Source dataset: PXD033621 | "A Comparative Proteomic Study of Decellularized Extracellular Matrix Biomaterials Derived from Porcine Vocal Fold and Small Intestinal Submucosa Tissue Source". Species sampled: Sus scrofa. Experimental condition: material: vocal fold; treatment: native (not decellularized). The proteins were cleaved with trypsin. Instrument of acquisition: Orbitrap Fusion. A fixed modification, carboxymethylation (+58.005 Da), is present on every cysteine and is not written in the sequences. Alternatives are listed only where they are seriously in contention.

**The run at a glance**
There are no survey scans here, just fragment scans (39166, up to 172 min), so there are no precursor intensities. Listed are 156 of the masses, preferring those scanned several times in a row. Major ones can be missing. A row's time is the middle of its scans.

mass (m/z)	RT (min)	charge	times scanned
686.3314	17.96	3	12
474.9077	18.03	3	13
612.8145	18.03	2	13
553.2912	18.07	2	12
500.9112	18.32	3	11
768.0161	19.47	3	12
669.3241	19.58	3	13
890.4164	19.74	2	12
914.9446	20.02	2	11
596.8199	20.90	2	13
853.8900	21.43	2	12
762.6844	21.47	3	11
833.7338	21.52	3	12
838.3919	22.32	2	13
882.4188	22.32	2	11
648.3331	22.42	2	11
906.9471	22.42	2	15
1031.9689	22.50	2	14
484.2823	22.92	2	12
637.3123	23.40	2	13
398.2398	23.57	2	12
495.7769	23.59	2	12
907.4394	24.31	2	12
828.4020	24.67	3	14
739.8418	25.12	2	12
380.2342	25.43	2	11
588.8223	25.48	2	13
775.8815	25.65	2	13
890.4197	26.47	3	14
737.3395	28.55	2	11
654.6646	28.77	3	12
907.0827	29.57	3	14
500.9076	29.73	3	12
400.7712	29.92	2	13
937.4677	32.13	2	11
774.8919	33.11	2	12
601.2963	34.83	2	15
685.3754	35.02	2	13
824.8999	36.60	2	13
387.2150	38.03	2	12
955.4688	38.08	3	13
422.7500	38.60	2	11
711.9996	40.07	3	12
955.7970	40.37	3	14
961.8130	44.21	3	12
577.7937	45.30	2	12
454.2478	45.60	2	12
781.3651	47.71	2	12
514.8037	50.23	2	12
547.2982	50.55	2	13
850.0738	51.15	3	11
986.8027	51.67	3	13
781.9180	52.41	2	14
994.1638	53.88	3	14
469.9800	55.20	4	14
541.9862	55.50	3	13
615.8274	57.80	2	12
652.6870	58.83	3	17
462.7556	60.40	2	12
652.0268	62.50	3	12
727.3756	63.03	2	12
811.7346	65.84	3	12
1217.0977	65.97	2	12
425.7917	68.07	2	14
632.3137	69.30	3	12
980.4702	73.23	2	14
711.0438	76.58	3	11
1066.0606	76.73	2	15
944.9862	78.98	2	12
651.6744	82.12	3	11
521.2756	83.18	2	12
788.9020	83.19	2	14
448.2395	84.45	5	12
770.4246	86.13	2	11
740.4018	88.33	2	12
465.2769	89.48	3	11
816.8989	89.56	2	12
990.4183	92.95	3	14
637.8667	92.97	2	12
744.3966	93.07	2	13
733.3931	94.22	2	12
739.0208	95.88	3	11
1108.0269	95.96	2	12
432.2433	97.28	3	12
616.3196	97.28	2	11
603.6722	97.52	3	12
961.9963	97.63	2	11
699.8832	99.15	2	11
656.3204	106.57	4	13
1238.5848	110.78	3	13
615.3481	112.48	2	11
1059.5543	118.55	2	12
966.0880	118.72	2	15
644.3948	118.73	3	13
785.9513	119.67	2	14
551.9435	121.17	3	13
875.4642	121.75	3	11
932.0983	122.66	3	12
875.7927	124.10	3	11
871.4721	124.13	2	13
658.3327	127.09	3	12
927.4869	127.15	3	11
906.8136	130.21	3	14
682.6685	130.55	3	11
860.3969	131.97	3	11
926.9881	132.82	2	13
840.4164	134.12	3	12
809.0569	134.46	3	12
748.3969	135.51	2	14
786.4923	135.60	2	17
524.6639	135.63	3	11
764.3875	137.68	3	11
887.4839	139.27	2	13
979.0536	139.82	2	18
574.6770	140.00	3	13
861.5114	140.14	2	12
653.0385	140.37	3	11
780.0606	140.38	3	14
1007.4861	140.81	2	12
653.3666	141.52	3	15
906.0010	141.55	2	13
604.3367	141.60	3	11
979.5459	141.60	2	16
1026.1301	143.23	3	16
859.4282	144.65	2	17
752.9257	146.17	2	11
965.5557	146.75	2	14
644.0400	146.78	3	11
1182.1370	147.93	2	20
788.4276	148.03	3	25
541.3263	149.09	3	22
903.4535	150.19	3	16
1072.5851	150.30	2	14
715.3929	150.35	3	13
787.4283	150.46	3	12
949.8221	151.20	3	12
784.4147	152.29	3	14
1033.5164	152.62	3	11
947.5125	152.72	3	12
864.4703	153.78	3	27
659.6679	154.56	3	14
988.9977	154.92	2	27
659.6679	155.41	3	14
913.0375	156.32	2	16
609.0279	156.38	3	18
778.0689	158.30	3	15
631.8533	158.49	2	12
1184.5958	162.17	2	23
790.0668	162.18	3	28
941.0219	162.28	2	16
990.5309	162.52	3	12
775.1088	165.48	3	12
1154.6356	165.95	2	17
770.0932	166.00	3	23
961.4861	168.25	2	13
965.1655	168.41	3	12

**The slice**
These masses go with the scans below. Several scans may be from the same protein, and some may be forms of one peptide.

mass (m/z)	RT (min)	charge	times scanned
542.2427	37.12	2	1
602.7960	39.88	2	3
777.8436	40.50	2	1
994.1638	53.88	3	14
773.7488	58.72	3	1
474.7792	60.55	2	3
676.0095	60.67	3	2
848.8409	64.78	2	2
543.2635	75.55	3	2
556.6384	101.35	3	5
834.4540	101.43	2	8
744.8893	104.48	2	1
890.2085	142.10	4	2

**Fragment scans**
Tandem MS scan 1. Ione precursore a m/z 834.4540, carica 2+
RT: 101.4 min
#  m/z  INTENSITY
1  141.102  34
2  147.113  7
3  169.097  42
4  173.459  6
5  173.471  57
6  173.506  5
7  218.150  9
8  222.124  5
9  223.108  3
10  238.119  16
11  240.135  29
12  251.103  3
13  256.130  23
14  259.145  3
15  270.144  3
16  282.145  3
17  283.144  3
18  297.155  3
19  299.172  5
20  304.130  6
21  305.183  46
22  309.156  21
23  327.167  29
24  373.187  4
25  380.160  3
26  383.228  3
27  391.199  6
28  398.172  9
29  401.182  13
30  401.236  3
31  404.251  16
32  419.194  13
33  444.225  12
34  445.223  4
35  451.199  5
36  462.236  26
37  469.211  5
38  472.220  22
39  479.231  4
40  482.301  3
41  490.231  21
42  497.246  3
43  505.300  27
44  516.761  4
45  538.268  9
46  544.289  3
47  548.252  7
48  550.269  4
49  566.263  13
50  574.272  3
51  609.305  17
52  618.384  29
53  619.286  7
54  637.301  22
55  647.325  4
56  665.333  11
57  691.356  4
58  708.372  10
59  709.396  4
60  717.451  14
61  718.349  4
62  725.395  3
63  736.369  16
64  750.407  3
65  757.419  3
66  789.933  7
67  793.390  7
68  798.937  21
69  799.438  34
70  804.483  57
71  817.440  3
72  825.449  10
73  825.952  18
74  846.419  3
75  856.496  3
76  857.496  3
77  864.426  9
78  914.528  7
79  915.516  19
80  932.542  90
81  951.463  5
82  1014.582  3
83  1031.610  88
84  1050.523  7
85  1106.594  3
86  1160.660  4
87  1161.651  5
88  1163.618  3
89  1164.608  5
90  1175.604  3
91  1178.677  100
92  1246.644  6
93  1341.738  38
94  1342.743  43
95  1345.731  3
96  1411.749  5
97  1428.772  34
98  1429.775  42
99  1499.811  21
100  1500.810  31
Proposed peptide: APASYFVQSVLTVSAK (firm, 99%)
Protein: Ig mu chain C region (A0A8D0SB03)
Explained peaks: 147.113 (y(1) +K), 218.150 (y(2) +A), 305.183 (y(3) +S), 404.251 (y(4) +V), 505.300 (y(5) +T), 618.384 (y(6) +L), 717.451 (y(7) +V), 804.483 (y(8) +S), 932.542 (y(9) +Q), 1031.610 (y(10) +V), 1178.677 (y(11) +F), 1341.738 (y(12) +Y), 1428.772 (y(13) +S), 1499.811 (y(14) +A), 750.407 (y(14)++), 798.937 (y(15)++ +P), 169.097 (b(2) +AP), 240.135 (b(3) +A), 327.167 (b(4) +S), 490.231 (b(5) +Y), 637.301 (b(6) +F), 736.369 (b(7) +V), 864.426 (b(8) +Q), 951.463 (b(9) +S), 1050.523 (b(10) +V), 1163.618 (b(11) +L), 914.528 (y(9)-H2O), 915.516 (y(9)-NH3), 1014.582 (y(10)-NH3), 1160.660 (y(11)-H2O), 1161.651 (y(11)-NH3), 1411.749 (y(13)-NH3), 789.933 (y(15)-H2O++), 222.124 (b(3)-H2O), 309.156 (b(4)-H2O), 472.220 (b(5)-H2O), 619.286 (b(6)-H2O), 846.419 (b(8)-H2O), 1246.644 (b(12)-H2O), 141.102 (a(2)), 299.172 (a(4)), 462.236 (a(5)), 609.305 (a(6)), 708.372 (a(7)), 825.449 (precursor-H2O++), 223.108 (internal SY-CO), 238.119 (internal PAS-H2O), 251.103 (internal SY), 256.130 (internal PAS), 380.160 (internal SYF-H2O), 398.172 (internal SYF), 419.194 (internal PASY), 469.211 (internal ASYF), 538.268 (internal YFVQ), 566.263 (internal PASYF), 665.333 (internal PASYFV), 799.438 (y(15)++ 13C), 825.952 (precursor-H2O++ 13C), 1342.743 (y(12) 13C), 1429.775 (y(13) 13C), 1500.810 (y(14) 13C)

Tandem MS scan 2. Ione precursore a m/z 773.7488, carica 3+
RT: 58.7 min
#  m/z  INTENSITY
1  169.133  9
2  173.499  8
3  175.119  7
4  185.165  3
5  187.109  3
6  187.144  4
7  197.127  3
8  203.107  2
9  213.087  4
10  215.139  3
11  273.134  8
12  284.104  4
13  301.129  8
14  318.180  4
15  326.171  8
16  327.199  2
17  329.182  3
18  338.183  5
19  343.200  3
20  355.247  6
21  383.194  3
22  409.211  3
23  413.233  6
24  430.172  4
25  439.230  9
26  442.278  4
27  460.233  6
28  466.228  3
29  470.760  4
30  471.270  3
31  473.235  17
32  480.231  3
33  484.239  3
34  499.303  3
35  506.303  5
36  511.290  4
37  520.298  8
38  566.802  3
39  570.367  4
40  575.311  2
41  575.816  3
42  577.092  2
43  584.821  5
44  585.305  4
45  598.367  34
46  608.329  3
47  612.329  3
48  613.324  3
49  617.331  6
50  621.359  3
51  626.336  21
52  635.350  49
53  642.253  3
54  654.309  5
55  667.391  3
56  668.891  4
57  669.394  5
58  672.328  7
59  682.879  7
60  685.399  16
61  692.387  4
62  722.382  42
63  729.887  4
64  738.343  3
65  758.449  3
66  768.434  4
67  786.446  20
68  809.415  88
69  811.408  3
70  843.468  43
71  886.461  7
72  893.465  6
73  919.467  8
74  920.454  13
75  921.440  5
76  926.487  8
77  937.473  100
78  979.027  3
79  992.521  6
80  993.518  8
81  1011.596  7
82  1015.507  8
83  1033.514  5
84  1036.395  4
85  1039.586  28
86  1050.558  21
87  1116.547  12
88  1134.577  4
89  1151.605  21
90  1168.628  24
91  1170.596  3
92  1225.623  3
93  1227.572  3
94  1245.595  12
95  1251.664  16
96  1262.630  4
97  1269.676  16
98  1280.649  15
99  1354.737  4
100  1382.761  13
Proposed peptide: RVVSGVSTGPVETLQSSPVTYR (firm, 99%)
Protein: Ig mu chain C region (A0A8D0SB03)
Explained peaks: 175.119 (y(1) +R), 338.183 (y(2) +Y), 439.230 (y(3) +T), 635.350 (y(5) +PV), 318.180 (y(5)++), 722.382 (y(6) +S), 809.415 (y(7) +S), 937.473 (y(8) +Q), 1050.558 (y(9) +L), 1151.605 (y(10) +T), 1280.649 (y(11) +E), 355.247 (b(3) +RVV), 442.278 (b(4) +S), 499.303 (b(5) +G), 598.367 (b(6) +V), 685.399 (b(7) +S), 343.200 (b(7)++), 786.446 (b(8) +T), 843.468 (b(9) +G), 470.760 (b(10)++ +P), 1039.586 (b(11) +V), 520.298 (b(11)++), 1168.628 (b(12) +E), 584.821 (b(12)++), 1269.676 (b(13) +T), 1382.761 (b(14) +L), 919.467 (y(8)-H2O), 920.454 (y(8)-NH3), 460.233 (y(8)-H2O++), 1134.577 (y(10)-NH3), 1262.630 (y(11)-H2O), 729.887 (y(13)-H2O++), 667.391 (b(7)-H2O), 768.434 (b(8)-H2O), 413.233 (b(9)-H2O++), 511.290 (b(11)-H2O++), 575.816 (b(12)-H2O++), 1251.664 (b(13)-H2O), 626.336 (b(13)-H2O++), 682.879 (b(14)-H2O++), 758.449 (a(8)), 1011.596 (a(11)), 169.133 (internal PV-CO), 187.109 (internal VS), 187.144 (internal TL-CO), 197.127 (internal PV), 215.139 (internal TL), 326.171 (internal PVE), 329.182 (internal LQS), 383.194 (internal GPVE)

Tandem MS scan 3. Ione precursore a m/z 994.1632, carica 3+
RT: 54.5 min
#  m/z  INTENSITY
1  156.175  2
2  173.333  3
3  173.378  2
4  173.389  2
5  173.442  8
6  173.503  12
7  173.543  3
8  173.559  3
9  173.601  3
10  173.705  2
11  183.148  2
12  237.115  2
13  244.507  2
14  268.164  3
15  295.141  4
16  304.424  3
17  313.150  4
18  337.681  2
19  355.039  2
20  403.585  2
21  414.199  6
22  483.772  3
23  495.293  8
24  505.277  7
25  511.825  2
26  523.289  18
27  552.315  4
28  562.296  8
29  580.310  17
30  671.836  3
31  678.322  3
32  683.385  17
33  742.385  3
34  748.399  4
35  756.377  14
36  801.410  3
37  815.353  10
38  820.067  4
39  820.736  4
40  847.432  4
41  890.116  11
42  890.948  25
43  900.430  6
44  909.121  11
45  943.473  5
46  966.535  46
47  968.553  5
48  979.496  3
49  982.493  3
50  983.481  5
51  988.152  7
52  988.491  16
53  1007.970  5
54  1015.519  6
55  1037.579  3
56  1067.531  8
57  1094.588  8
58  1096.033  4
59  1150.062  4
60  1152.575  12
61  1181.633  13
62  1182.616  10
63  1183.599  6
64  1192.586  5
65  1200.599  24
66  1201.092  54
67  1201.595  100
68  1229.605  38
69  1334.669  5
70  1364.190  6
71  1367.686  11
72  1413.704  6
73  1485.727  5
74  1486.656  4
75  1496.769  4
Proposed peptide: not identified

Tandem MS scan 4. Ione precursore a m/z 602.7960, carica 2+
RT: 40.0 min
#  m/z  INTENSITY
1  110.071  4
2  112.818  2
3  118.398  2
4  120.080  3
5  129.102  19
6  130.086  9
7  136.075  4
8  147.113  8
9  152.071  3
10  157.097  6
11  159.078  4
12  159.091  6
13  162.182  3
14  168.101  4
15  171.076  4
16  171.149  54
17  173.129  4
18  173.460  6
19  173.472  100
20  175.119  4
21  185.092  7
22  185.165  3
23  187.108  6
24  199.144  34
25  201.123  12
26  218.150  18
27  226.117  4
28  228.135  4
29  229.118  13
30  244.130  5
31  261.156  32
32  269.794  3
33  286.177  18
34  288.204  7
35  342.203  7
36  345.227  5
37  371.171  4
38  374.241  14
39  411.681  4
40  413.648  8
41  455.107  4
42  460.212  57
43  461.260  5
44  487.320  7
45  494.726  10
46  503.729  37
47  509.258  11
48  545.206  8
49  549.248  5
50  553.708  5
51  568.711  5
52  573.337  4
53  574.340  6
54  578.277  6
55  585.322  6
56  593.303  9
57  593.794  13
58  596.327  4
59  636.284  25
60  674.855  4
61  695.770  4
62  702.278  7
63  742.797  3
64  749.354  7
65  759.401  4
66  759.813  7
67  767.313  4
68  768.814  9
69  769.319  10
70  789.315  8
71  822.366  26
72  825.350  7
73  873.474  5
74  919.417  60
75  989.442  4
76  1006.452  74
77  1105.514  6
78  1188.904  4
Proposed peptide: VVSPWSSEDAK (firm, 99%)
Protein: Pyruvate dehydrogenase E1 component subunit beta (PDHB, A0A4X1VHD7)
Explained peaks: 147.113 (y(1) +K), 218.150 (y(2) +A), 549.248 (y(5) +SED), 636.284 (y(6) +S), 822.366 (y(7) +W), 411.681 (y(7)++), 919.417 (y(8) +P), 460.212 (y(8)++), 1006.452 (y(9) +S), 503.729 (y(9)++), 1105.514 (y(10) +V), 199.144 (b(2) +VV), 286.177 (b(3) +S), 129.102 (y(1)-H2O), 130.086 (y(1)-NH3), 201.123 (y(2)-NH3), 494.726 (y(9)-H2O++), 171.149 (a(2)), 593.794 (precursor-H2O++), 157.097 (internal SP-CO), 185.092 (internal SP), 187.108 (internal VS), 371.171 (internal SPW), 702.278 (internal PWSSED), 159.091 (W immonium)

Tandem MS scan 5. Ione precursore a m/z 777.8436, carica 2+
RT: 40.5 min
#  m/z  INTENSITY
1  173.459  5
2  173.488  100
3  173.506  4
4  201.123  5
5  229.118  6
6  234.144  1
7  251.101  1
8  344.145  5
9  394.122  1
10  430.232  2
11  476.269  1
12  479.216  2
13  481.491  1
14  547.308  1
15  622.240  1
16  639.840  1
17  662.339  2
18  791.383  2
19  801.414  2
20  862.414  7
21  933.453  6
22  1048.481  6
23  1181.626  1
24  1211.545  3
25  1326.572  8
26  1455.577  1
Proposed peptide: VEDYDAAEDAELSK (firm, 99%)
Protein: Basal cell adhesion molecule (BCAM, I3L9I6)
Explained peaks: 234.144 (y(2) +SK), 476.269 (y(4) +EL), 547.308 (y(5) +A), 662.339 (y(6) +D), 791.383 (y(7) +E), 862.414 (y(8) +A), 933.453 (y(9) +A), 1048.481 (y(10) +D), 1211.545 (y(11) +Y), 1326.572 (y(12) +D), 229.118 (b(2) +VE), 344.145 (b(3) +D), 622.240 (b(5) +YD), 201.123 (a(2)), 394.122 (internal DYD)

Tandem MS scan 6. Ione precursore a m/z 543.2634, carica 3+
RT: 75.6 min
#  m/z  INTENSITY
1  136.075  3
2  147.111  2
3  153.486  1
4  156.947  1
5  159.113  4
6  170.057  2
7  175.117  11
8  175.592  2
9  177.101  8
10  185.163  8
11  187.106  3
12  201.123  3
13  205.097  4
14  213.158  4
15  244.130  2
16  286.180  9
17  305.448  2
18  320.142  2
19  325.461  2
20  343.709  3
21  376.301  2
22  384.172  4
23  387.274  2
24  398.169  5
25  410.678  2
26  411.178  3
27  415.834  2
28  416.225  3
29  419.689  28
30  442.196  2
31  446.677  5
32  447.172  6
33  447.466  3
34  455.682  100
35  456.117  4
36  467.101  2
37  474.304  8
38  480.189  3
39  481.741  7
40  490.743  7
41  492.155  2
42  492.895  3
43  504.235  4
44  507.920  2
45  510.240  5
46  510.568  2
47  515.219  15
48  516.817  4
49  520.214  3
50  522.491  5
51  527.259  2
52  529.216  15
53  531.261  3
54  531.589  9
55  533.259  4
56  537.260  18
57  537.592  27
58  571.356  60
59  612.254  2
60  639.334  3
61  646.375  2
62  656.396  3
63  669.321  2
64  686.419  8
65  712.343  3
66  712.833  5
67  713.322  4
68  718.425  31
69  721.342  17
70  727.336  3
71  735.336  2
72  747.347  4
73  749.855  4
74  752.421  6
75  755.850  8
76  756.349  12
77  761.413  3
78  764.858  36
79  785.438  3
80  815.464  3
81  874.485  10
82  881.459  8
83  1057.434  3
Proposed peptide: VSSQNIQDFPSVLR and a calcium ion in place of two protons (+37.947 Da), position not fixed by the fragments (good, 90%)
Protein: Ig mu chain C region (A0A8D0SB03)
Explained peaks: 175.117 (y(1) +R), 387.274 (y(3) +VL), 474.304 (y(4) +S), 571.356 (y(5) +P), 286.180 (y(5)++), 718.425 (y(6) +F), 721.342 (y(12)++), 764.858 (y(13)++ +S), 510.240 (y(13)+++), 187.106 (b(2) +VS), 1057.434 (b(9)), 669.321 (y(11)-NH3++), 712.343 (y(12)-H2O++), 712.833 (y(12)-NH3++), 755.850 (y(13)-H2O++), 756.349 (y(13)-NH3++), 159.113 (a(2)), 537.260 (precursor-H2O+++), 537.592 (precursor-NH3+++), 185.163 (internal VL-CO), 213.158 (internal VL)

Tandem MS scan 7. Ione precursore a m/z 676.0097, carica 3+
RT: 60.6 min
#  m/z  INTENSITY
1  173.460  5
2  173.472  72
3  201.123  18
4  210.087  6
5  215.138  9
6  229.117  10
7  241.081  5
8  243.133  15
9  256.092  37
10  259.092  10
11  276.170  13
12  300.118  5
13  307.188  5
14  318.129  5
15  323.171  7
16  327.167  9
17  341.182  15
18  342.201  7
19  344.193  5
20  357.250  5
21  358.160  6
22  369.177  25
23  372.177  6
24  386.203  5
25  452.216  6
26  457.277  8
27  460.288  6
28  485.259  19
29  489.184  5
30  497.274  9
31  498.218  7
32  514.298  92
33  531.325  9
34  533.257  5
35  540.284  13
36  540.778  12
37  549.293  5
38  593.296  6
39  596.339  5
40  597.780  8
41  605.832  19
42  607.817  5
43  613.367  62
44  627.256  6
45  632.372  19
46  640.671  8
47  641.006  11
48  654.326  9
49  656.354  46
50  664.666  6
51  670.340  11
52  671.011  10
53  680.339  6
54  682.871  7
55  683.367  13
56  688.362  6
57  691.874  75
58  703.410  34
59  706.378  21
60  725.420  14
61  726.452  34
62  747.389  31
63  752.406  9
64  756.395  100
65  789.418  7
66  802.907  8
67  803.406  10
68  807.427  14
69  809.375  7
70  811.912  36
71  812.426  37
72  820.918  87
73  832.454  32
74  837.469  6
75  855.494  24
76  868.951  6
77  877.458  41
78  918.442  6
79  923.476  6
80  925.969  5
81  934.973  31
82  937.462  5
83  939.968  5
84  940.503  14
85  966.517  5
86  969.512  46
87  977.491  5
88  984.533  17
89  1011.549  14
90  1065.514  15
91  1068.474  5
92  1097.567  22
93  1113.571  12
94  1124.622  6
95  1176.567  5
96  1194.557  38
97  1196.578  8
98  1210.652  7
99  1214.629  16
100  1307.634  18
Proposed peptide: no peptide assigned

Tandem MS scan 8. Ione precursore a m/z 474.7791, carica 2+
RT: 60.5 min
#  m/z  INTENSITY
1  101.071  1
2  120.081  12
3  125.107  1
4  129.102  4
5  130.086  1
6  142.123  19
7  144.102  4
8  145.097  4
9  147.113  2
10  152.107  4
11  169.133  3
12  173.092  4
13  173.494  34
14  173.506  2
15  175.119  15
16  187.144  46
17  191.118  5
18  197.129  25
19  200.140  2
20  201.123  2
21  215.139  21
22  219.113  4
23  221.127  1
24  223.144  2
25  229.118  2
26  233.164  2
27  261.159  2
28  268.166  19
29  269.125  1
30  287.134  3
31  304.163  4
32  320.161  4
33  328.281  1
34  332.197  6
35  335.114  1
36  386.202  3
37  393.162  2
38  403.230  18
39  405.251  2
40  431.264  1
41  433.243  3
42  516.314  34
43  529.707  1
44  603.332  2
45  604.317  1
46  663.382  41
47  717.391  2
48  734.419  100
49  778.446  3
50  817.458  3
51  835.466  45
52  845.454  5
Proposed peptide: ITAFLVER (good, 90%); or ITAFIVER (speculative, 5%)
Protein: Very long-chain specific acyl-CoA dehydrogenase, mitochondrial (ACADVL, A0A8D1QAI8)
Explained peaks (first sequence): 175.119 (y(1) +R), 304.163 (y(2) +E), 403.230 (y(3) +V), 516.314 (y(4) +L), 663.382 (y(5) +F), 332.197 (y(5)++), 734.419 (y(6) +A), 835.466 (y(7) +T), 215.139 (b(2) +IT), 433.243 (b(4) +AF), 287.134 (y(2)-NH3), 386.202 (y(3)-NH3), 717.391 (y(6)-NH3), 817.458 (y(7)-H2O), 197.129 (b(2)-H2O), 268.166 (b(3)-H2O), 187.144 (a(2)), 405.251 (a(4)), 145.097 (internal TA-CO), 173.092 (internal TA), 191.118 (internal AF-CO), 201.123 (internal VE-CO), 219.113 (internal AF), 229.118 (internal VE), 233.164 (internal FL-CO), 261.159 (internal FL), 320.161 (internal TAF), 431.264 (internal AFLV), 120.081 (F immonium)

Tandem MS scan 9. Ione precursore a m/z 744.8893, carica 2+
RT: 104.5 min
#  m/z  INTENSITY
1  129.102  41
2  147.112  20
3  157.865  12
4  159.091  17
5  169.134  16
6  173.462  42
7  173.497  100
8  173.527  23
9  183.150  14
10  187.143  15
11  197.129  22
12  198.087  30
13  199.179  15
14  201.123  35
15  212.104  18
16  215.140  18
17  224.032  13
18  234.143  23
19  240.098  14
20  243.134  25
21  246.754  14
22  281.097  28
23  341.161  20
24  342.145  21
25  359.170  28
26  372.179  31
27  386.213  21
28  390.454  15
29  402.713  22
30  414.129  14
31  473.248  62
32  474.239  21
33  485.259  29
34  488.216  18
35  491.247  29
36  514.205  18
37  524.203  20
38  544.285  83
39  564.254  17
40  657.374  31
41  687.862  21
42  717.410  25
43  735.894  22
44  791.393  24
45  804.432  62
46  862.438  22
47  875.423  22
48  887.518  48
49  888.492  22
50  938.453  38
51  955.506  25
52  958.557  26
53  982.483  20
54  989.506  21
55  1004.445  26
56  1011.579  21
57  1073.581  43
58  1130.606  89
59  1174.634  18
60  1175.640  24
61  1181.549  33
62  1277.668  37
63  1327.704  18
Proposed peptide: NPFGN[Deamidated]AGLLLGEASK (firm, 99%)
Protein: Very long-chain specific acyl-CoA dehydrogenase, mitochondrial (ACADVL, A0A8D1QAI8)
Explained peaks: 147.112 (y(1) +K), 234.143 (y(2) +S), 491.247 (y(5) +GEA), 717.410 (y(7) +LL), 887.518 (y(9) +GL), 958.557 (y(10) +A), 1073.581 (y(11) +N[Deamidated]), 1130.606 (y(12) +G), 1277.668 (y(13) +F), 687.862 (y(14)++ +P), 212.104 (b(2) +NP), 359.170 (b(3) +F), 129.102 (y(1)-H2O), 341.161 (b(3)-H2O), 342.145 (b(3)-NH3), 488.216 (internal PFGN[Deamidated]A)

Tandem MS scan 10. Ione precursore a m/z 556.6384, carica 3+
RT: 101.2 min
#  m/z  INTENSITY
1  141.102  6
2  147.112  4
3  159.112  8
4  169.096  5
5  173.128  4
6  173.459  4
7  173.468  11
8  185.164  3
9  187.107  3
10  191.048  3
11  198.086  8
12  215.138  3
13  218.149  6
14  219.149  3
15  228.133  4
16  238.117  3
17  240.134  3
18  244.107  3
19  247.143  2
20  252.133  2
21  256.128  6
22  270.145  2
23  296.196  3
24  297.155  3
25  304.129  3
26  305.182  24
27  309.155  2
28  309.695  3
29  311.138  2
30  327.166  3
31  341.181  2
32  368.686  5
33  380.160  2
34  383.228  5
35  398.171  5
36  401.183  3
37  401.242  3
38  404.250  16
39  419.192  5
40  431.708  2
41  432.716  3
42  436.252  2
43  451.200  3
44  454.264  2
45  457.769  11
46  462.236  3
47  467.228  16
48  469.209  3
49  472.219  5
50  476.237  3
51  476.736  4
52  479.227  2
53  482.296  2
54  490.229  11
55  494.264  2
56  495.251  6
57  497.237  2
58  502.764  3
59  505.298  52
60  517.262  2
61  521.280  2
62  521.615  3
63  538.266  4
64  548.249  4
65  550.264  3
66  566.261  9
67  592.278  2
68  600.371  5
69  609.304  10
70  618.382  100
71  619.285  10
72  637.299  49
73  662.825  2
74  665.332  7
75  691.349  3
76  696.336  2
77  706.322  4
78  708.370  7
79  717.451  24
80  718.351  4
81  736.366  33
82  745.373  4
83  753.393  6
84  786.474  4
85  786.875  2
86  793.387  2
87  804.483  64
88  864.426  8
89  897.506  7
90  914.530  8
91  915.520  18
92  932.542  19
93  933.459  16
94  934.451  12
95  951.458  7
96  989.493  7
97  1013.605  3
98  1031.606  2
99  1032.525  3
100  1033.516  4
Same neutral mass as scan 1, at another charge and at about the same time. Recurring here: scan 1's y(3), y(4), y(5), y(6), y(7), y(8), y(9) and y(10).
Proposed peptide: APASYFVQSVLTVSAK (firm, 99%)
Protein: Ig mu chain C region (A0A8D0SB03)
Explained peaks: 147.112 (y(1) +K), 218.149 (y(2) +A), 305.182 (y(3) +S), 404.250 (y(4) +V), 505.298 (y(5) +T), 618.382 (y(6) +L), 309.695 (y(6)++), 717.451 (y(7) +V), 804.483 (y(8) +S), 932.542 (y(9) +Q), 1031.606 (y(10) +V), 169.096 (b(2) +AP), 240.134 (b(3) +A), 327.166 (b(4) +S), 490.229 (b(5) +Y), 637.299 (b(6) +F), 736.366 (b(7) +V), 864.426 (b(8) +Q), 951.458 (b(9) +S), 600.371 (y(6)-H2O), 786.474 (y(8)-H2O), 914.530 (y(9)-H2O), 915.520 (y(9)-NH3), 457.769 (y(9)-H2O++), 1013.605 (y(10)-H2O), 309.155 (b(4)-H2O), 472.219 (b(5)-H2O), 619.285 (b(6)-H2O), 718.351 (b(7)-H2O), 1032.525 (b(10)-H2O), 141.102 (a(2)), 462.236 (a(5)), 609.304 (a(6)), 708.370 (a(7)), 159.112 (internal SV-CO), 187.107 (internal SV), 215.138 (internal LT), 219.149 (internal FV-CO), 228.133 (internal VQ), 238.117 (internal PAS-H2O), 247.143 (internal FV), 256.128 (internal PAS), 311.138 (internal YF), 380.160 (internal SYF-H2O), 398.171 (internal SYF), 401.242 (internal SVLT), 419.192 (internal PASY), 469.209 (internal ASYF), 497.237 (internal SYFV), 538.266 (internal YFVQ), 566.261 (internal PASYF), 665.332 (internal PASYFV)

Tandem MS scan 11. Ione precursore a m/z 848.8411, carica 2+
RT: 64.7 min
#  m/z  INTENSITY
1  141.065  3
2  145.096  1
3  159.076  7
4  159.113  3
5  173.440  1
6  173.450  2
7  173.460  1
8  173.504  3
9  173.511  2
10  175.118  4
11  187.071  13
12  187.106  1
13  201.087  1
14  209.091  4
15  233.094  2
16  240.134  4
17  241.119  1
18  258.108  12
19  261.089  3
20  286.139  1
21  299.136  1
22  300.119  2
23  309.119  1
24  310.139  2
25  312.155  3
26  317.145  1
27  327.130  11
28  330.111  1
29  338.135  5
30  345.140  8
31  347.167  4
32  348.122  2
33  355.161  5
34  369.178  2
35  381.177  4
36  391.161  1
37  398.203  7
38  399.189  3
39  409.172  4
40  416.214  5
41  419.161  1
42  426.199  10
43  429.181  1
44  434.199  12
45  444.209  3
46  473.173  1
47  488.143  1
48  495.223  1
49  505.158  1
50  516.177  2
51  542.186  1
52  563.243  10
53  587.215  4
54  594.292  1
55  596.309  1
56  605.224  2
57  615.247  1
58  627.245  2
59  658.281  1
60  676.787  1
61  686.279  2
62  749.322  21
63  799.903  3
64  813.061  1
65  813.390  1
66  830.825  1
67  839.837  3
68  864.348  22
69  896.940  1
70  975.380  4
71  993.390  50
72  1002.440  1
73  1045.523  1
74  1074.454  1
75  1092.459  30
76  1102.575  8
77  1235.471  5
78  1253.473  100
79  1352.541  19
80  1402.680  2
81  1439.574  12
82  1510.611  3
Proposed peptide: GEASVCVEDWESGDR (firm, 99%)
Protein: Ig mu chain C region (A0A8D0SB03)
Explained peaks: 175.118 (y(1) +R), 347.167 (y(3) +GD), 434.199 (y(4) +S), 563.243 (y(5) +E), 749.322 (y(6) +W), 864.348 (y(7) +D), 993.390 (y(8) +E), 1092.459 (y(9) +V), 1253.473 (y(10) +C), 627.245 (y(10)++), 1352.541 (y(11) +V), 1439.574 (y(12) +S), 1510.611 (y(13) +A), 187.071 (b(2) +GE), 258.108 (b(3) +A), 345.140 (b(4) +S), 444.209 (b(5) +V), 605.224 (b(6) +C), 975.380 (y(8)-H2O), 1074.454 (y(9)-H2O), 1235.471 (y(10)-H2O), 327.130 (b(4)-H2O), 426.199 (b(5)-H2O), 587.215 (b(6)-H2O), 686.279 (b(7)-H2O), 159.076 (a(2)), 317.145 (a(4)), 416.214 (a(5)), 839.837 (precursor-H2O++), 159.113 (internal SV-CO), 187.106 (internal SV), 201.087 (internal EA), 233.094 (internal VC-CO), 261.089 (internal VC), 330.111 (internal SVC-H2O), 348.122 (internal SVC), 419.161 (internal ASVC), 505.158 (internal CVED)

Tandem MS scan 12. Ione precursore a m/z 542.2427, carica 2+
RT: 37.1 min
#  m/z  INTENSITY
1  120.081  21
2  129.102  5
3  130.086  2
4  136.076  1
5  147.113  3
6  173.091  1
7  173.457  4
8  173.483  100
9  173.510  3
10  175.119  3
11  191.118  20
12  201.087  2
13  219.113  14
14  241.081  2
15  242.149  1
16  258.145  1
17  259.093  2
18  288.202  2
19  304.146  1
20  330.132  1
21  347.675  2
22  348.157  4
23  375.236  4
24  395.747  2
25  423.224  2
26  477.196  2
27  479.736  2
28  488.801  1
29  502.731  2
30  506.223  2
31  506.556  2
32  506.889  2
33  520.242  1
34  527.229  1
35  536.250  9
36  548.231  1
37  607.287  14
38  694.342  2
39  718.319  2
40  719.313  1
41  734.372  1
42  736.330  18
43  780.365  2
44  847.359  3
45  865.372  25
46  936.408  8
Proposed peptide: FAEEACSLR (firm, 99%)
Protein: IF rod domain-containing protein (A0A8D1IC22)
Explained peaks: 175.119 (y(1) +R), 288.202 (y(2) +L), 375.236 (y(3) +S), 536.250 (y(4) +C), 607.287 (y(5) +A), 304.146 (y(5)++), 736.330 (y(6) +E), 865.372 (y(7) +E), 936.408 (y(8) +A), 219.113 (b(2) +FA), 348.157 (b(3) +E), 477.196 (b(4) +E), 548.231 (b(5) +A), 718.319 (y(6)-H2O), 847.359 (y(7)-H2O), 191.118 (a(2)), 520.242 (a(5)), 173.091 (internal AE-CO), 201.087 (internal AE), 241.081 (internal EE-H2O), 259.093 (internal EE), 330.132 (internal AEE), 120.081 (F immonium)

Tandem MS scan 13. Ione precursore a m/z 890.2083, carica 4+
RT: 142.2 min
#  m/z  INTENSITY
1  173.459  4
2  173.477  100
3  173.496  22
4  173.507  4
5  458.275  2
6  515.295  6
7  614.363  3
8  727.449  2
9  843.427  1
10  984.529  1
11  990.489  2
Proposed peptide: GQLTTDQVFPYPSVLNEDQTQVLQELVGPVSR (tentative, 60%)
Protein: Very long-chain specific acyl-CoA dehydrogenase, mitochondrial (ACADVL, A0A8D1QAI8), if the peptide is right
Explained peaks: 458.275 (y(4)), 515.295 (y(5) +G), 614.363 (y(6) +V), 727.449 (y(7) +L), 984.529 (y(9) +QE), 843.427 (b(8)), 990.489 (b(9) +F)

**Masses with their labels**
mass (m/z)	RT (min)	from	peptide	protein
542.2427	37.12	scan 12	FAEEACSLR	IF rod domain-containing protein (A0A8D1IC22)
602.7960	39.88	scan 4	VVSPWSSEDAK	PDHB
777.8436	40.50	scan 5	VEDYDAAEDAELSK	BCAM
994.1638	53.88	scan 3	unlabelled	-
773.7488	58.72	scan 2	RVVSGVSTGPVETLQSSPVTYR	Ig mu chain C region (A0A8D0SB03)
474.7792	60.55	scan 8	ITAFLVER	ACADVL
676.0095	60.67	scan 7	unlabelled	-
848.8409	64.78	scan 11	GEASVCVEDWESGDR	Ig mu chain C region (A0A8D0SB03)
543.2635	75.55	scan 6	VSSQNIQDFPSVLR plus a calcium ion in place of two protons (+37.947 Da), site not determined	Ig mu chain C region (A0A8D0SB03)
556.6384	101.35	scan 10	APASYFVQSVLTVSAK	Ig mu chain C region (A0A8D0SB03)
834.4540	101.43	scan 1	APASYFVQSVLTVSAK	Ig mu chain C region (A0A8D0SB03)
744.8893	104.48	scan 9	NPFGN[Deamidated]AGLLLGEASK	ACADVL
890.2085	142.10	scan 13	GQLTTDQVFPYPSVLNEDQTQVLQELVGPVSR (uncertain)	ACADVL, if the peptide is right

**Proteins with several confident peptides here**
- Scans 1, 2, 6, 10 and 11: 4 peptides of Ig mu chain C region (A0A8D0SB03). These scans cover residues 120-133, 227-248, 357-371 and 461-476 of its 526 residues.
- Scans 8 and 9: 2 peptides of Very long-chain specific acyl-CoA dehydrogenase, mitochondrial (ACADVL, A0A8D1QAI8). These scans cover residues 510-517 and 724-738 of its 886 residues. Scan 13 may belong here too.